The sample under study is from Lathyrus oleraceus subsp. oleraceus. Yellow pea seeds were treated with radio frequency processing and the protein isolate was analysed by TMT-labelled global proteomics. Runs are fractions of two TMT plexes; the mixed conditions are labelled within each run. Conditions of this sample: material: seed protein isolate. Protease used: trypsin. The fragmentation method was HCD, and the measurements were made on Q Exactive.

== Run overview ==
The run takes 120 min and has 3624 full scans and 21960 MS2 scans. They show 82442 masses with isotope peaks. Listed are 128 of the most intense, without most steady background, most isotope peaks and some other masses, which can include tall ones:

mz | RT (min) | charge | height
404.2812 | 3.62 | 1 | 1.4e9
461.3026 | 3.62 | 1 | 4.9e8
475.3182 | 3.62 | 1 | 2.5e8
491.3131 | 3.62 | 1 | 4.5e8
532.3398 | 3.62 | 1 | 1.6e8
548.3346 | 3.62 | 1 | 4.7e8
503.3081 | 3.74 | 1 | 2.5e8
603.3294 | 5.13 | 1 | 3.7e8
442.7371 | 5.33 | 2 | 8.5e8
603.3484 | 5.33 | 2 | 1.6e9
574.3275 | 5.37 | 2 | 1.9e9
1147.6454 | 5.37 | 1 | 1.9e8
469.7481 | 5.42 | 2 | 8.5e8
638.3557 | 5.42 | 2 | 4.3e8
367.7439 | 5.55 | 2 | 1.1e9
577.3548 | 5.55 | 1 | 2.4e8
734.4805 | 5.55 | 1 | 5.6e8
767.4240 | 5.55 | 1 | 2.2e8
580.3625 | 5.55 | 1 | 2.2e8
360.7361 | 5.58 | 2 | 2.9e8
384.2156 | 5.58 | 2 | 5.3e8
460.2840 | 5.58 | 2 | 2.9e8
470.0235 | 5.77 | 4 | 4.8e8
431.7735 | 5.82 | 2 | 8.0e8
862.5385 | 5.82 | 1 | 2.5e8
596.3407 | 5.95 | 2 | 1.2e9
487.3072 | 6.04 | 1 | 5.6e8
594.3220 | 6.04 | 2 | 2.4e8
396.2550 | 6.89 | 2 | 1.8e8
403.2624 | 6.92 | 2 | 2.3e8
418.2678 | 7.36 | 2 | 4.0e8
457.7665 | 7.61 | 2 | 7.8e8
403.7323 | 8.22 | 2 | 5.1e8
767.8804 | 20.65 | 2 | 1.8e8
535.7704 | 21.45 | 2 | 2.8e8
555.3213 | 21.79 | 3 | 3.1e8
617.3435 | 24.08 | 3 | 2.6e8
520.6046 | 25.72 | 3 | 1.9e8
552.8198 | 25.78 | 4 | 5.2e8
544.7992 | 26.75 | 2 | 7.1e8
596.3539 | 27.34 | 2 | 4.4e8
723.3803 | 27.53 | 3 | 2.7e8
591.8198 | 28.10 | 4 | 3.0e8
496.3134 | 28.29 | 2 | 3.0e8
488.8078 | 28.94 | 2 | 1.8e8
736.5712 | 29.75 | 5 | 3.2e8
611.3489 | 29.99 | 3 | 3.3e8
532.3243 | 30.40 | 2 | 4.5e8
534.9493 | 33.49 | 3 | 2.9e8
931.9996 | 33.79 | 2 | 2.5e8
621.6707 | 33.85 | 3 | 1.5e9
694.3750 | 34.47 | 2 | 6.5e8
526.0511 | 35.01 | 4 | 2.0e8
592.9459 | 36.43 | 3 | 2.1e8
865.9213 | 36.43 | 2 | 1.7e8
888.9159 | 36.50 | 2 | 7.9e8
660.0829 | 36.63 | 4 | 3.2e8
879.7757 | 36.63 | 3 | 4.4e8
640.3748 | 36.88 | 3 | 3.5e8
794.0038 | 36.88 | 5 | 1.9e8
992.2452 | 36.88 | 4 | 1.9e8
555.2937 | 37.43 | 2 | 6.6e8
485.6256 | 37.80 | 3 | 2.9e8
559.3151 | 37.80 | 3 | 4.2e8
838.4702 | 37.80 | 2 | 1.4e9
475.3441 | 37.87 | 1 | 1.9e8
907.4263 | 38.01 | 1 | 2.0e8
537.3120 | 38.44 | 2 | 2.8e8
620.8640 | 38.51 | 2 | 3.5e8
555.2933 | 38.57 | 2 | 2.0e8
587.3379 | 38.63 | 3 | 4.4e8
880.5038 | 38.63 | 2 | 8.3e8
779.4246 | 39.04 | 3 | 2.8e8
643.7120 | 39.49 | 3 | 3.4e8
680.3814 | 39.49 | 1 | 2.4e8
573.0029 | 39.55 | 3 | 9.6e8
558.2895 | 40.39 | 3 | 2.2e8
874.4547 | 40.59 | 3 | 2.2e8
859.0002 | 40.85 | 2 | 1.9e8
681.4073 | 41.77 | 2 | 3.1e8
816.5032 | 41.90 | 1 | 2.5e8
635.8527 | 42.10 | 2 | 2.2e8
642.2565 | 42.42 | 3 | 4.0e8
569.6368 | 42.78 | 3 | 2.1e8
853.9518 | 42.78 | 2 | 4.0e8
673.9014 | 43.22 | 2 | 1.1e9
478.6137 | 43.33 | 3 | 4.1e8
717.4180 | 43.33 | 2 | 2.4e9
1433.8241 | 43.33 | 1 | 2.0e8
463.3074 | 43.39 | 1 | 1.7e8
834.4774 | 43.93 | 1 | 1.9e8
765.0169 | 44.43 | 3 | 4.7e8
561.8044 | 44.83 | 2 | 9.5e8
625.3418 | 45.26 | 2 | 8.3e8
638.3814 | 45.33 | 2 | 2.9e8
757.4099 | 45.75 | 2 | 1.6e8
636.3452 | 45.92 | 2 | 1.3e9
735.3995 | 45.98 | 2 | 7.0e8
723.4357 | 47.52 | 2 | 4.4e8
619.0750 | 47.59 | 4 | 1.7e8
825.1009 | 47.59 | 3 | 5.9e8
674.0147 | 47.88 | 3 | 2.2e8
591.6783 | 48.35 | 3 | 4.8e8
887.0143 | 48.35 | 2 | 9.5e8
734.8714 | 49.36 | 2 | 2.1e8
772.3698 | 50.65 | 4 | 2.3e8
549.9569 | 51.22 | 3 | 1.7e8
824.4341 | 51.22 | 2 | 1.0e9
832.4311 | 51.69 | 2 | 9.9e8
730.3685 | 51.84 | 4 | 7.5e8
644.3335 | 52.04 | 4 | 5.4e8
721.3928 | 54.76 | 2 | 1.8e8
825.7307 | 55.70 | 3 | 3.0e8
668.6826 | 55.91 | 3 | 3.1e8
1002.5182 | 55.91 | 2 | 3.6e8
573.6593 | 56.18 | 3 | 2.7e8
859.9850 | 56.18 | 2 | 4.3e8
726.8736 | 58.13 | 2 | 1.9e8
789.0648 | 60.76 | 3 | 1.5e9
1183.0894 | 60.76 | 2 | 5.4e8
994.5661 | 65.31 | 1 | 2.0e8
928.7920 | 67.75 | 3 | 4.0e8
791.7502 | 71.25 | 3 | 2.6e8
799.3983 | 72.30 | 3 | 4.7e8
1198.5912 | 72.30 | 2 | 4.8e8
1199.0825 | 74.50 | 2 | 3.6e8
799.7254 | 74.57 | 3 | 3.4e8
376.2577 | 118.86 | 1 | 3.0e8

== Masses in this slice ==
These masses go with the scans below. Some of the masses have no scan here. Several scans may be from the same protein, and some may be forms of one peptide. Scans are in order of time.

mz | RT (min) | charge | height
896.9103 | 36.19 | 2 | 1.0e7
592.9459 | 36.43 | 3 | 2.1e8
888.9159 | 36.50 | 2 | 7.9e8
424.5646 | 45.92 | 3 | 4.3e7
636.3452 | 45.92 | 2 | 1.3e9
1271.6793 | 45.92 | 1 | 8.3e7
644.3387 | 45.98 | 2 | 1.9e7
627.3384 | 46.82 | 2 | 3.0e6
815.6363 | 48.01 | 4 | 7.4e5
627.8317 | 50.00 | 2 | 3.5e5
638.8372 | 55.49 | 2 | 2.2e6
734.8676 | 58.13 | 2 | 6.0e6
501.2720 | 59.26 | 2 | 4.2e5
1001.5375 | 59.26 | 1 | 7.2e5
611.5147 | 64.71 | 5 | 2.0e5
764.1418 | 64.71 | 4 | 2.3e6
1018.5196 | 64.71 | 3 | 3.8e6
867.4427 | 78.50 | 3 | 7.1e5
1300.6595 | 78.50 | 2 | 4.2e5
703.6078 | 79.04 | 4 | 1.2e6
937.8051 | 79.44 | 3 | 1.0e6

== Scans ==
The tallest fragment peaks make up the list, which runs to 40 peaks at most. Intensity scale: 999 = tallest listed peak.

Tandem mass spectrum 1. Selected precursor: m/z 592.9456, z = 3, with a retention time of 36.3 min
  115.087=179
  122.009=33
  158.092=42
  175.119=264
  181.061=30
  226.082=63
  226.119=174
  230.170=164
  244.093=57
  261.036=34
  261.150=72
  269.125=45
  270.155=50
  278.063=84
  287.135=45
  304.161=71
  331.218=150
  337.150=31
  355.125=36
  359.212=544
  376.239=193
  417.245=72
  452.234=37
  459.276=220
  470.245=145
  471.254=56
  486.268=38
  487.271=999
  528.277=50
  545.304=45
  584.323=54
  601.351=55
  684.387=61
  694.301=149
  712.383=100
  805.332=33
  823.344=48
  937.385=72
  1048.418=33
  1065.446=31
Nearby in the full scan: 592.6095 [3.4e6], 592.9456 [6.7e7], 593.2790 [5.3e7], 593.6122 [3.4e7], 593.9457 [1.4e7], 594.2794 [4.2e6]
Fragment assignments: 175.12 [y1 +R], 304.16 [y2 +E], 417.25 [y3 +L], 545.30 [y4 +Q], 694.30 [y5 +C[+45.9877]], 823.34 [y6 +E], 937.39 [y7 +N], 1065.45 [y8 +Q], 359.21 [b1 +[+229.1629]-E], 487.27 [b2 +Q], 584.32 [b3 +P], 712.38 [b4 +Q], 158.09 [y1-NH3], 287.14 [y2-NH3], 528.28 [y4-NH3], 805.33 [y6-H2O], 1048.42 [y8-NH3], 470.25 [b2-NH3], 331.22 [a1], 459.28 [a2], 684.39 [a4], 226.08 [int(NE-H2O)], 226.12 [int(QP)], 244.09 [int(NE)], 278.06 [int(C[+45.9877]Q)], 230.17 [tag ion]
ID: [+229.1629]-EQPQQNEC[+45.9877]QLER
Reliability: good
Source protein: Legumin A (LEGA, P02857)

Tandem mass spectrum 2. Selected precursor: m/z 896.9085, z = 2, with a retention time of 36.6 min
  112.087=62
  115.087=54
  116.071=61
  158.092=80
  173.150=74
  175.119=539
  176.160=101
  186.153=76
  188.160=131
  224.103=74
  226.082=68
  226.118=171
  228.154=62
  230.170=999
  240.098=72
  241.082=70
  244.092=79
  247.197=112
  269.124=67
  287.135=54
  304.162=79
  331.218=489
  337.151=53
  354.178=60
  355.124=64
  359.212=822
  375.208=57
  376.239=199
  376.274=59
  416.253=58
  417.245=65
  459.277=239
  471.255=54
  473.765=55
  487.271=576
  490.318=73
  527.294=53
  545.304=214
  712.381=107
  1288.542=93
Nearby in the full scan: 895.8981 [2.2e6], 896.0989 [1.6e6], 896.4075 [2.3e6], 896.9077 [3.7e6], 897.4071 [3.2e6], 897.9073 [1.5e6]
Fragment assignments: none
ID: unidentified

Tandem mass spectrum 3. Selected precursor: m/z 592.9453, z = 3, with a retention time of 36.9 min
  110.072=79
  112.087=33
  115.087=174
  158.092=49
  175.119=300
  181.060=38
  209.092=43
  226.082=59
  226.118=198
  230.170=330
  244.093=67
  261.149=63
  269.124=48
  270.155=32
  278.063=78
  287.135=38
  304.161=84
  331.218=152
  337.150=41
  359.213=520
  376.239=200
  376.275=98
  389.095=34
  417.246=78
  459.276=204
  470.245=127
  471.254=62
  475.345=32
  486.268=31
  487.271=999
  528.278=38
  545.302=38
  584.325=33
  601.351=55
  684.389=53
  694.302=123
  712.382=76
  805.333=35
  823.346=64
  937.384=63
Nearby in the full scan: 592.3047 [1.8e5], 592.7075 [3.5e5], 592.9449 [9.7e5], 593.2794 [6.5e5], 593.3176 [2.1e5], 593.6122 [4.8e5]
The same precursor as scan 1. Shared peaks include that scan's b4, y1, y2, y3, y4, y5, y6 and y7.
Fragment assignments: 175.12 [y1 +R], 304.16 [y2 +E], 417.25 [y3 +L], 545.30 [y4 +Q], 694.30 [y5 +C[+45.9877]], 823.35 [y6 +E], 937.38 [y7 +N], 359.21 [b1 +[+229.1629]-E], 487.27 [b2 +Q], 584.33 [b3 +P], 712.38 [b4 +Q], 158.09 [y1-NH3], 287.14 [y2-NH3], 528.28 [y4-NH3], 805.33 [y6-H2O], 470.25 [b2-NH3], 331.22 [a1], 459.28 [a2], 684.39 [a4], 226.08 [int(NE-H2O)], 226.12 [int(QP)], 244.09 [int(NE)], 278.06 [int(C[+45.9877]Q)], 112.09 [imm. R-NH3], 230.17 [tag ion]
ID: [+229.1629]-EQPQQNEC[+45.9877]QLER
Reliability: good
Source protein: Legumin A (LEGA, P02857)

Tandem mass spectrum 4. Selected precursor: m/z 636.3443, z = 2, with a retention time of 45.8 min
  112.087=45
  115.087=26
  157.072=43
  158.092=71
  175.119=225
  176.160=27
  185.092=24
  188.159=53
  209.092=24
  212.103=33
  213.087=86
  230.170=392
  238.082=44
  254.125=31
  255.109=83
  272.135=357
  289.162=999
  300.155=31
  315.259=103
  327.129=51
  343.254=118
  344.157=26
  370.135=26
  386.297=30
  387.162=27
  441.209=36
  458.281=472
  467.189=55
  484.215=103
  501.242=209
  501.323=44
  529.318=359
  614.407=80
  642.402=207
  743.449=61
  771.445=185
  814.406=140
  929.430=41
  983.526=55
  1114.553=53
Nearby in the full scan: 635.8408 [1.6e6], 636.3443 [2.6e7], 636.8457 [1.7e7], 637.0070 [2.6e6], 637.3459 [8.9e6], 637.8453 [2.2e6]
Fragment assignments: 175.12 [y1 +R], 289.16 [y2 +N], 501.24 [y4 +PD], 814.41 [y7 +ALE], 929.43 [y8 +D], 343.25 [b1 +[TMT6plex]-L], 458.28 [b2 +D], 529.32 [b3 +A], 642.40 [b4 +L], 771.45 [b5 +E], 983.53 [b7 +PD], 158.09 [y1-NH3], 272.14 [y2-NH3], 387.16 [y3-NH3], 484.22 [y4-NH3], 315.26 [a1], 501.32 [a3], 614.41 [a4], 743.45 [a5], 185.09 [int(PD-CO)], 213.09 [int(PD)], 300.16 [int(DAL)], 327.13 [int(PDN)], 112.09 [imm. R-NH3], 230.17 [tag ion]
ID: [TMT6plex]-LDALEPDNR
Reliability: firm
Source protein: Legumin A (LEGA, P02857)

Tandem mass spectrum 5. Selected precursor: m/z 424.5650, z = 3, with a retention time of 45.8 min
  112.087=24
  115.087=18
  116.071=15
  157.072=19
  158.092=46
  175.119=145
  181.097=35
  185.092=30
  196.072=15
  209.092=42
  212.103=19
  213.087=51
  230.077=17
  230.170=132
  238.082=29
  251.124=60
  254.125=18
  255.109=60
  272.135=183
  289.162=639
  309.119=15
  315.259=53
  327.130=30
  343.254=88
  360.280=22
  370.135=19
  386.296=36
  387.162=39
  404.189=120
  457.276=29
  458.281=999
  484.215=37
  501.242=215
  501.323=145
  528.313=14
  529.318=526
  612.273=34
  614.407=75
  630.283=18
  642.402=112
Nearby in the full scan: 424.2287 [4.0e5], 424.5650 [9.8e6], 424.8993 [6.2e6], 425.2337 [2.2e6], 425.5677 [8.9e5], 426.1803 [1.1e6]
The same neutral mass as scan 4, in a different charge state and at about the same time. Shared peaks include scan 4's b1, b2, b3, b4, y1, y2 and y4.
Fragment assignments: 175.12 [y1 +R], 289.16 [y2 +N], 404.19 [y3 +D], 501.24 [y4 +P], 251.12 [y4++], 630.28 [y5 +E], 343.25 [b1 +[TMT6plex]-L], 458.28 [b2 +D], 529.32 [b3 +A], 642.40 [b4 +L], 158.09 [y1-NH3], 272.14 [y2-NH3], 387.16 [y3-NH3], 484.22 [y4-NH3], 612.27 [y5-H2O], 315.26 [a1], 501.32 [a3], 614.41 [a4], 185.09 [int(PD-CO)], 213.09 [int(PD)], 230.08 [int(DN)], 327.13 [int(PDN)], 112.09 [imm. R-NH3], 230.17 [tag ion]
ID: [TMT6plex]-LDALEPDNR
Reliability: firm
Source protein: Legumin A (LEGA, P02857)

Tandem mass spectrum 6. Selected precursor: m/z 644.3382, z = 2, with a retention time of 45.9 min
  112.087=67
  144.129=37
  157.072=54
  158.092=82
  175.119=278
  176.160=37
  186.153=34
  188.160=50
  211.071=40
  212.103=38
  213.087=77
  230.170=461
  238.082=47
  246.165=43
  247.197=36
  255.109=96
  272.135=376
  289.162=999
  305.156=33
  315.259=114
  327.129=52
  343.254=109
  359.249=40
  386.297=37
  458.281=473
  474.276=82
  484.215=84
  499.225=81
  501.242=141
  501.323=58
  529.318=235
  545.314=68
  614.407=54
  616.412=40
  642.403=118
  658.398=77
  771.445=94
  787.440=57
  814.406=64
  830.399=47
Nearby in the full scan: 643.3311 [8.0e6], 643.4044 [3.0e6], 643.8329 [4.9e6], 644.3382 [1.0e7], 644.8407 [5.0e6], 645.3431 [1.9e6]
Fragment assignments: none
ID: unassigned

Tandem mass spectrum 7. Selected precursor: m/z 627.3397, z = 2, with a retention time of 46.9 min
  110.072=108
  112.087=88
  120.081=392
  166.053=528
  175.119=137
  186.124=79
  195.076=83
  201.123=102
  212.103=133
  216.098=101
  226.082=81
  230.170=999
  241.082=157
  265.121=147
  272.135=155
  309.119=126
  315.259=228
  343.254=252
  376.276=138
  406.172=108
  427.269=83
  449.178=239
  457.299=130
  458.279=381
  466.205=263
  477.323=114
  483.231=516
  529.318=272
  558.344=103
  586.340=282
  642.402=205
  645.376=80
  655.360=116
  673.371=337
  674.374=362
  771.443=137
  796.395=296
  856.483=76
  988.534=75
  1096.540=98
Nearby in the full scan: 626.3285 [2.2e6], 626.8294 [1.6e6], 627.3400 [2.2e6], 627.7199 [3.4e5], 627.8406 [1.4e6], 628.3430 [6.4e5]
Relative to scan 5, this peptide measures about 18.01 Da lighter. The peaks in common include scan 5's b1, b2, b3, b4 and y1. Shifted by that mass: that scan's y4 to 483.23.
Fragment assignments: 175.12 [y1 +R], 483.23 [y4 +PD[Dehydrated]N], 796.40 [y7 +ALE], 343.25 [b1 +[TMT6plex]-L], 458.28 [b2 +D], 529.32 [b3 +A], 642.40 [b4 +L], 771.44 [b5 +E], 272.14 [y2-NH3], 466.21 [y4-NH3], 315.26 [a1], 309.12 [int(PD[Dehydrated]N)], 112.09 [imm. R-NH3], 230.17 [tag ion]
ID: [TMT6plex]-LDALEPD[Dehydrated]NR
Reliability: good
Source protein: Legumin A (LEGA, P02857)

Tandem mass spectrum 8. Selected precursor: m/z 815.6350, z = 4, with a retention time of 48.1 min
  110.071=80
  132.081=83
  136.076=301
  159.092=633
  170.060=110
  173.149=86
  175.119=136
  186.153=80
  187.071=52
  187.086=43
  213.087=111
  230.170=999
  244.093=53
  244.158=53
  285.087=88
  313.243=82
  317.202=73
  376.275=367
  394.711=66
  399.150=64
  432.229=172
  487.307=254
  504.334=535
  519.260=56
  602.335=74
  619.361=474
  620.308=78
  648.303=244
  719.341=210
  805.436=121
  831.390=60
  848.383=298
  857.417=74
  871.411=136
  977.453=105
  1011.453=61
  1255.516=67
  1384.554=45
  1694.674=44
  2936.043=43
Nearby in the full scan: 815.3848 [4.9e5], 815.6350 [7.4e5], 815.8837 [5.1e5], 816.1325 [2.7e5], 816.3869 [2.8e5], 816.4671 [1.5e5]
Fragment assignments: 376.28 [y1 +K[TMT6plex]], 504.33 [y2 +Q], 619.36 [y3 +D], 805.44 [y4 +W], 317.20 [b1 +[TMT6plex]-S], 432.23 [b2 +D], 519.26 [b3 +S], 648.30 [b4 +E], 719.34 [b5 +A], 848.38 [b6 +E], 1011.45 [b7 +Y], 1255.52 [b9 +ED], 1384.55 [b10 +E], 871.41 [b11++ +K[TMT6plex]], 977.45 [b13++ +PD], 487.31 [y2-NH3], 244.16 [y2-NH3++], 602.34 [y3-NH3], 394.71 [y4-NH3++], 620.31 [a4], 187.07 [int(DA)], 213.09 [int(PD)], 244.09 [int(DQ)], 399.15 [int(PDAD)], 136.08 [imm. Y], 159.09 [imm. W], 230.17 [tag ion]
ID: [TMT6plex]-SDSEAEYEDEK[TMT6plex]PDADGEGAWDQK[TMT6plex] at M+1
Reliability: firm
Source protein: Eukaryotic translation initiation factor 3 subunit C (KIW84_015904, A0A9D5BS69)

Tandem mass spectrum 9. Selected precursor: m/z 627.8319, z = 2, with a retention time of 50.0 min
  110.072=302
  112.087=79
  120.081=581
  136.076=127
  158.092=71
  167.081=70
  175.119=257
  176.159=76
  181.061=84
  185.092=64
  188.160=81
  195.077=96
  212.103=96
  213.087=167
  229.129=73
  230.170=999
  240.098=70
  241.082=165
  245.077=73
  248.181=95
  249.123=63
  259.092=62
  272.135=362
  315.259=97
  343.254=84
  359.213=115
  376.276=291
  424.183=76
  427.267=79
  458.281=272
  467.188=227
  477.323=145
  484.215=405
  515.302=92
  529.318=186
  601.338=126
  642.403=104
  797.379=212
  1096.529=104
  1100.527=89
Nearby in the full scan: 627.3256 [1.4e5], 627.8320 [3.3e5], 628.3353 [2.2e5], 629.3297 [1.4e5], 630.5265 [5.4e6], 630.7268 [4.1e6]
Compared with scan 5, this peptide measures about 17.02 Da lighter. The peaks in common include that scan's b1, b2, b3, b4 and y1. Shifted by that mass: scan 5's y2 to 272.14, y4 to 484.22.
Fragment assignments: 175.12 [y1 +R], 272.14 [y2 +N[Ammonia-loss]], 484.22 [y4 +PD], 797.38 [y7 +ALE], 343.25 [b1 +[TMT6plex]-L], 458.28 [b2 +D], 529.32 [b3 +A], 642.40 [b4 +L], 158.09 [y1-NH3], 467.19 [y4-NH3], 315.26 [a1], 112.09 [imm. R-NH3], 230.17 [tag ion]
ID: [TMT6plex]-LDALEPDN[Ammonia-loss]R
Reliability: fair
Source protein: Legumin A (LEGA, P02857), if the peptide is right

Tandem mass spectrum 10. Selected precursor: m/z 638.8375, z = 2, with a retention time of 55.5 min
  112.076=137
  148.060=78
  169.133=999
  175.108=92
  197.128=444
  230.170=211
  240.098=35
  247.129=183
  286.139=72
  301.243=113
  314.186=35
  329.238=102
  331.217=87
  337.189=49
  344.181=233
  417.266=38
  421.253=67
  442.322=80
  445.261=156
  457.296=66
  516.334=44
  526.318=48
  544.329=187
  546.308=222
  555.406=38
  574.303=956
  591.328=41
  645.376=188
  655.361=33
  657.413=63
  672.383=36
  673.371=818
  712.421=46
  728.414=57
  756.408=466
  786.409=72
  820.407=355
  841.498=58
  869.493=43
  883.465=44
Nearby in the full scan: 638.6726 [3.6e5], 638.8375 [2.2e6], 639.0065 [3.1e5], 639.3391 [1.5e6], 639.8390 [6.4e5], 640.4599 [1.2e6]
Fragment assignments: 148.06 [y1 +E], 247.13 [y2 +V], 344.18 [y3 +P], 331.22 [b1 +[TMT6plex]-T], 445.26 [b2 +N], 574.30 [b3 +E], 673.37 [b4 +V], 820.41 [b5 +M[Oxidation]], 655.36 [b4-H2O], 756.41 [b5-CH4SO], 869.49 [b6-CH4SO], 417.27 [a2], 546.31 [a3], 645.38 [a4], 169.13 [int(PV-CO)], 197.13 [int(PV)], 230.17 [tag ion]
ID: [TMT6plex]-TNEVM[Oxidation]IPVE
Reliability: firm
Source protein: SOUL heme-binding family protein (KIW84_076631, A0A9D4VYD1)

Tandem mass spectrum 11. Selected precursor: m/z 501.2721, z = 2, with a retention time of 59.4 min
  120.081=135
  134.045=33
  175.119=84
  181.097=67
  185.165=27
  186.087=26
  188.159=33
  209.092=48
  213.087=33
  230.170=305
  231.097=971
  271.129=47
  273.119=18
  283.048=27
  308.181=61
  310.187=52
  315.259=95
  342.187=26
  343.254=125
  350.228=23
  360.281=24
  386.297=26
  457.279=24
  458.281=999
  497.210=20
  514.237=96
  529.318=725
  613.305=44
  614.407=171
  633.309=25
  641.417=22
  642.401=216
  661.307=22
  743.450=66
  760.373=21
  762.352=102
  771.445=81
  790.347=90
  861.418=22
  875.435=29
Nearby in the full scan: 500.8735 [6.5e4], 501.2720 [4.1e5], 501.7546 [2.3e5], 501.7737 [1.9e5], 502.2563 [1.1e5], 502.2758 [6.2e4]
Against scan 5, this peptide measures about 270.14 Da lighter. Shared peaks include that scan's b1, b2, b3 and b4. Shifted by that mass: that scan's y3 to 134.05 (y1 here), y4 to 231.10 (y2 here).
Fragment assignments: 134.05 [y1 +D], 231.10 [y2 +P], 343.25 [b1 +[TMT6plex]-L], 458.28 [b2 +D], 529.32 [b3 +A], 642.40 [b4 +L], 771.45 [b5 +E], 213.09 [y2-H2O], 315.26 [a1], 614.41 [a4], 743.45 [a5], 230.17 [tag ion]
ID: [TMT6plex]-LDALEPD
Reliability: firm
Source protein: Legumin A (LEGA, P02857)

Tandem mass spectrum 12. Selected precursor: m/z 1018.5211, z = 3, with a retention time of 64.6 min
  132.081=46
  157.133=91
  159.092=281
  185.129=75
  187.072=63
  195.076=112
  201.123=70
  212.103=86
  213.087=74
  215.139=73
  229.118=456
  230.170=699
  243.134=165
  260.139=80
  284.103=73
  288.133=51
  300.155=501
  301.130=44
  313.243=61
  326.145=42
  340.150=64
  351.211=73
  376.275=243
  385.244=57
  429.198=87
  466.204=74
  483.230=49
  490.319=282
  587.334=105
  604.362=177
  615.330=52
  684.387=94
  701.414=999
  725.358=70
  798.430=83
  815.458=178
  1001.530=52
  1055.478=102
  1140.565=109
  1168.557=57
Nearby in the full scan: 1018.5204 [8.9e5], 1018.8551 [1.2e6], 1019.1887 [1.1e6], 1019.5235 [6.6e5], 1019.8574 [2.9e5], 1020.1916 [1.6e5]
Fragment assignments: 376.28 [y1 +K[TMT6plex]], 490.32 [y2 +N], 604.36 [y3 +N], 701.41 [y4 +P], 351.21 [y4++], 815.46 [y5 +N], 1001.53 [y6 +W], 229.12 [b2 +LD], 300.16 [b3 +A], 587.33 [y3-NH3], 684.39 [y4-NH3], 798.43 [y5-NH3], 1168.56 [b21-NH3++], 201.12 [a2], 157.13 [int(AL-CO)], 185.13 [int(AL)], 187.07 [int(DA)], 212.10 [int(NP)], 213.09 [int(PD)], 215.14 [int(LE-CO)], 243.13 [int(LE)], 260.14 [int(TW-CO)], 288.13 [int(TW)], 301.13 [int(WN)], 326.15 [int(NPN)], 429.20 [int(DALE)], 483.23 [int(PDNR)], 725.36 [int(PDNRIE)], 159.09 [imm. W], 230.17 [tag ion]
ID: LDALEPDNRIESEGGLIETWNPNNK[TMT6plex]
Reliability: good
Source protein: Legumin A (LEGA, P02857)

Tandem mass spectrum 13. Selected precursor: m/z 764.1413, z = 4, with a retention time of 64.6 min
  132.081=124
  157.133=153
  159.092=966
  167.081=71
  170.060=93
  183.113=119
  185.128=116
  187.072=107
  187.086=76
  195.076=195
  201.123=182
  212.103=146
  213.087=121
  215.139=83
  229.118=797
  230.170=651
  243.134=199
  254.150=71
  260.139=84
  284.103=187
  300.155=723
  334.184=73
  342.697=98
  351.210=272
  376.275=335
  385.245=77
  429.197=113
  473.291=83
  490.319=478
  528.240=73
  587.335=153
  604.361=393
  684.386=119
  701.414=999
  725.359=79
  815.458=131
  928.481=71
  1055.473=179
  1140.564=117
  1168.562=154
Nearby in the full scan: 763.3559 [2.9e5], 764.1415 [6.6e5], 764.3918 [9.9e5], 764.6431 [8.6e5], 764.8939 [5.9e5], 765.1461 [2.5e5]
The same neutral mass as scan 12, at another charge and at about the same time. The peaks in common include that scan's b2, b3, y1, y2, y3, y4, y4++ and y5.
Fragment assignments: 376.28 [y1 +K[TMT6plex]], 490.32 [y2 +N], 604.36 [y3 +N], 701.41 [y4 +P], 351.21 [y4++], 815.46 [y5 +N], 229.12 [b2 +LD], 300.16 [b3 +A], 473.29 [y2-NH3], 587.34 [y3-NH3], 684.39 [y4-NH3], 342.70 [y4-NH3++], 1168.56 [b21-NH3++], 201.12 [a2], 157.13 [int(AL-CO)], 185.13 [int(AL)], 187.07 [int(DA)], 212.10 [int(NP)], 213.09 [int(PD)], 215.14 [int(LE-CO)], 243.13 [int(LE)], 429.20 [int(DALE)], 725.36 [int(PDNRIE)], 159.09 [imm. W], 230.17 [tag ion]
ID: LDALEPDNRIESEGGLIETWNPNNK[TMT6plex]
Reliability: good
Source protein: Legumin A (LEGA, P02857)

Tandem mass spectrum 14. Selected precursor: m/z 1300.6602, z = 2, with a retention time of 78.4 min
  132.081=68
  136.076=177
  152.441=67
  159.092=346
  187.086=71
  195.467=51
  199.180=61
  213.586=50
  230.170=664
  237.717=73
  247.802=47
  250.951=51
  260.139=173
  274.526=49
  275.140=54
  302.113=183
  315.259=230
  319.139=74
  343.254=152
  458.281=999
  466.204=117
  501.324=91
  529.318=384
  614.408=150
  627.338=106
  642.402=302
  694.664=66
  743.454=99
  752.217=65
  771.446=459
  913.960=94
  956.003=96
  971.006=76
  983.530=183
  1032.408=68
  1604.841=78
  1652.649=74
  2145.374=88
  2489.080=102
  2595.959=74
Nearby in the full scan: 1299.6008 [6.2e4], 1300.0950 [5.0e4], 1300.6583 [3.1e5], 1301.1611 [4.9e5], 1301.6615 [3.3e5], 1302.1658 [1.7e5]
Compared with scan 4, this peptide measures about 1328.63 Da heavier. The peaks in common include scan 4's b1, b2, b3, b4, b5 and b7.
Fragment assignments: 319.14 [y2 +WN], 343.25 [b1 +[TMT6plex]-L], 458.28 [b2 +D], 529.32 [b3 +A], 642.40 [b4 +L], 771.45 [b5 +E], 983.53 [b7 +PD], 302.11 [y2-NH3], 315.26 [a1], 501.32 [a3], 614.41 [a4], 743.45 [a5], 159.09 [imm. W], 230.17 [tag ion]
ID: [TMT6plex]-LDALEPDNRIESEGGLIETWN
Reliability: good
Source protein: Legumin A (LEGA, P02857)

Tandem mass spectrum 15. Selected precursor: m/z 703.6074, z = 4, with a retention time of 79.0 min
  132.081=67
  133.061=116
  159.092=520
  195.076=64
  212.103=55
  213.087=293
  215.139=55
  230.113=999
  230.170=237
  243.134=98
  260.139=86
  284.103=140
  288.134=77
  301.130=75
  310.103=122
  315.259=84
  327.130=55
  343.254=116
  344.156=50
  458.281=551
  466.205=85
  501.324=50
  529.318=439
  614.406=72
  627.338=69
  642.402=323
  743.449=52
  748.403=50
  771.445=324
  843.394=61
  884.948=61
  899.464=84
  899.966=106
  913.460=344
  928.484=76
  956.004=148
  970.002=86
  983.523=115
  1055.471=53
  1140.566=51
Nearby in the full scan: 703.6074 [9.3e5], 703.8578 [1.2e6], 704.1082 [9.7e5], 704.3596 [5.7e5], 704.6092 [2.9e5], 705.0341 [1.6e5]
Compared with scan 14, this peptide measures about 211.09 Da heavier. Recurring here: scan 14's b1, b2, b3, b4, b5 and b7.
Fragment assignments: 133.06 [y1 +N], 230.11 [y2 +P], 344.16 [y3 +N], 343.25 [b1 +[TMT6plex]-L], 458.28 [b2 +D], 529.32 [b3 +A], 642.40 [b4 +L], 771.45 [b5 +E], 983.52 [b7 +PD], 627.34 [b9++ +NR], 748.40 [b11++ +IE], 884.95 [b14++ +SEG], 913.46 [b15++ +G], 970.00 [b16++ +L], 212.10 [y2-H2O], 213.09 [y2-NH3], 327.13 [y3-NH3], 315.26 [a1], 501.32 [a3], 614.41 [a4], 743.45 [a5], 215.14 [int(LE-CO)], 243.13 [int(LE)], 260.14 [int(TW-CO)], 288.13 [int(TW)], 301.13 [int(WN)], 159.09 [imm. W], 230.17 [tag ion]
ID: [TMT6plex]-LDALEPDNRIESEGGLIETWNPN
Reliability: firm
Source protein: Legumin A (LEGA, P02857)

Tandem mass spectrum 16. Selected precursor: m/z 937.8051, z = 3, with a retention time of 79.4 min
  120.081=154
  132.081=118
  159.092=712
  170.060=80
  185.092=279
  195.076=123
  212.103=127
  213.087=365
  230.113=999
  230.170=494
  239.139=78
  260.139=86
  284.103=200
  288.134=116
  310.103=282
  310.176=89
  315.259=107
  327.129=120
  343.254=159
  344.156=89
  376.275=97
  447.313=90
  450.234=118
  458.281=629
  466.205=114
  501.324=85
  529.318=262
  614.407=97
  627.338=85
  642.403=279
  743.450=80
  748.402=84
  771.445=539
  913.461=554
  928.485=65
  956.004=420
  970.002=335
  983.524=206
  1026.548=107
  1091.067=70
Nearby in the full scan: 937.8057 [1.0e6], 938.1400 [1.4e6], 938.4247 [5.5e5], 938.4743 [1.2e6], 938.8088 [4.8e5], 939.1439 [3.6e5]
The same neutral mass as scan 15, in a different charge state and at about the same time. Shared peaks include that scan's b5, b7, b9++, b11++, b15++, b16++, y2 and y3.
Fragment assignments: 230.11 [y2 +PN], 344.16 [y3 +N], 343.25 [b1 +[TMT6plex]-L], 458.28 [b2 +D], 529.32 [b3 +A], 642.40 [b4 +L], 771.45 [b5 +E], 983.52 [b7 +PD], 627.34 [b9++ +NR], 748.40 [b11++ +IE], 913.46 [b15++], 970.00 [b16++ +L], 1026.55 [b17++ +I], 1091.07 [b18++ +E], 212.10 [y2-H2O], 213.09 [y2-NH3], 327.13 [y3-NH3], 315.26 [a1], 501.32 [a3], 614.41 [a4], 743.45 [a5], 260.14 [int(TW-CO)], 288.13 [int(TW)], 159.09 [imm. W], 230.17 [tag ion]
ID: [TMT6plex]-LDALEPDNRIESEGGLIETWNPN
Reliability: firm
Source protein: Legumin A (LEGA, P02857)

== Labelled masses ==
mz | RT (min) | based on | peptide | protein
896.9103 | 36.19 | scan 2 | no label | -
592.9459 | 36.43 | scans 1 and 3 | [+229.1629]-EQPQQNEC[+45.9877]QLER | LEGA
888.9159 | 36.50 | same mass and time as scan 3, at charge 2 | [+229.1629]-EQPQQNEC[+45.9877]QLER | LEGA
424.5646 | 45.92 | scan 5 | [TMT6plex]-LDALEPDNR | LEGA
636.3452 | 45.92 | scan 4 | [TMT6plex]-LDALEPDNR | LEGA
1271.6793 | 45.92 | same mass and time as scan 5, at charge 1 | [TMT6plex]-LDALEPDNR | LEGA
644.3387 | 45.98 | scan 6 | no label | -
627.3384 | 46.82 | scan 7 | [TMT6plex]-LDALEPD[Dehydrated]NR | LEGA
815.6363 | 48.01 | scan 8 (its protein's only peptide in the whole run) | [TMT6plex]-SDSEAEYEDEK[TMT6plex]PDADGEGAWDQK[TMT6plex] at M+1 | Eukaryotic translation initiation factor 3 subunit C (A0A9D5BS69) (rests on one peptide)
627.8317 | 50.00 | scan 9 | [TMT6plex]-LDALEPDN[Ammonia-loss]R (uncertain) | LEGA, if the peptide is right
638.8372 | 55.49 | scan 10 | [TMT6plex]-TNEVM[Oxidation]IPVE | SOUL heme-binding family protein (A0A9D4VYD1)
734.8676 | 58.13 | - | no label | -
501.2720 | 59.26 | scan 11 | [TMT6plex]-LDALEPD | LEGA
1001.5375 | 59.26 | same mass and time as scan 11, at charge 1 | [TMT6plex]-LDALEPD | LEGA
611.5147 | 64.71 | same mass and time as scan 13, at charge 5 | LDALEPDNRIESEGGLIETWNPNNK[TMT6plex] | LEGA
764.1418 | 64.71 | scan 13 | LDALEPDNRIESEGGLIETWNPNNK[TMT6plex] | LEGA
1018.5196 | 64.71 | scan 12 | LDALEPDNRIESEGGLIETWNPNNK[TMT6plex] | LEGA
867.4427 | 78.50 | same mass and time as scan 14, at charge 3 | [TMT6plex]-LDALEPDNRIESEGGLIETWN | LEGA
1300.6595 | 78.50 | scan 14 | [TMT6plex]-LDALEPDNRIESEGGLIETWN | LEGA
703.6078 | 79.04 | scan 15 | [TMT6plex]-LDALEPDNRIESEGGLIETWNPN | LEGA
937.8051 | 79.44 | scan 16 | [TMT6plex]-LDALEPDNRIESEGGLIETWNPN | LEGA

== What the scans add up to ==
- Scans 1, 3, 4, 5, 7, 11, 12, 13, 14, 15 and 16: 6 peptides of Legumin A (LEGA, P02857). These scans cover residues 24-60 of its 517 residues. Scan 9 may belong here too.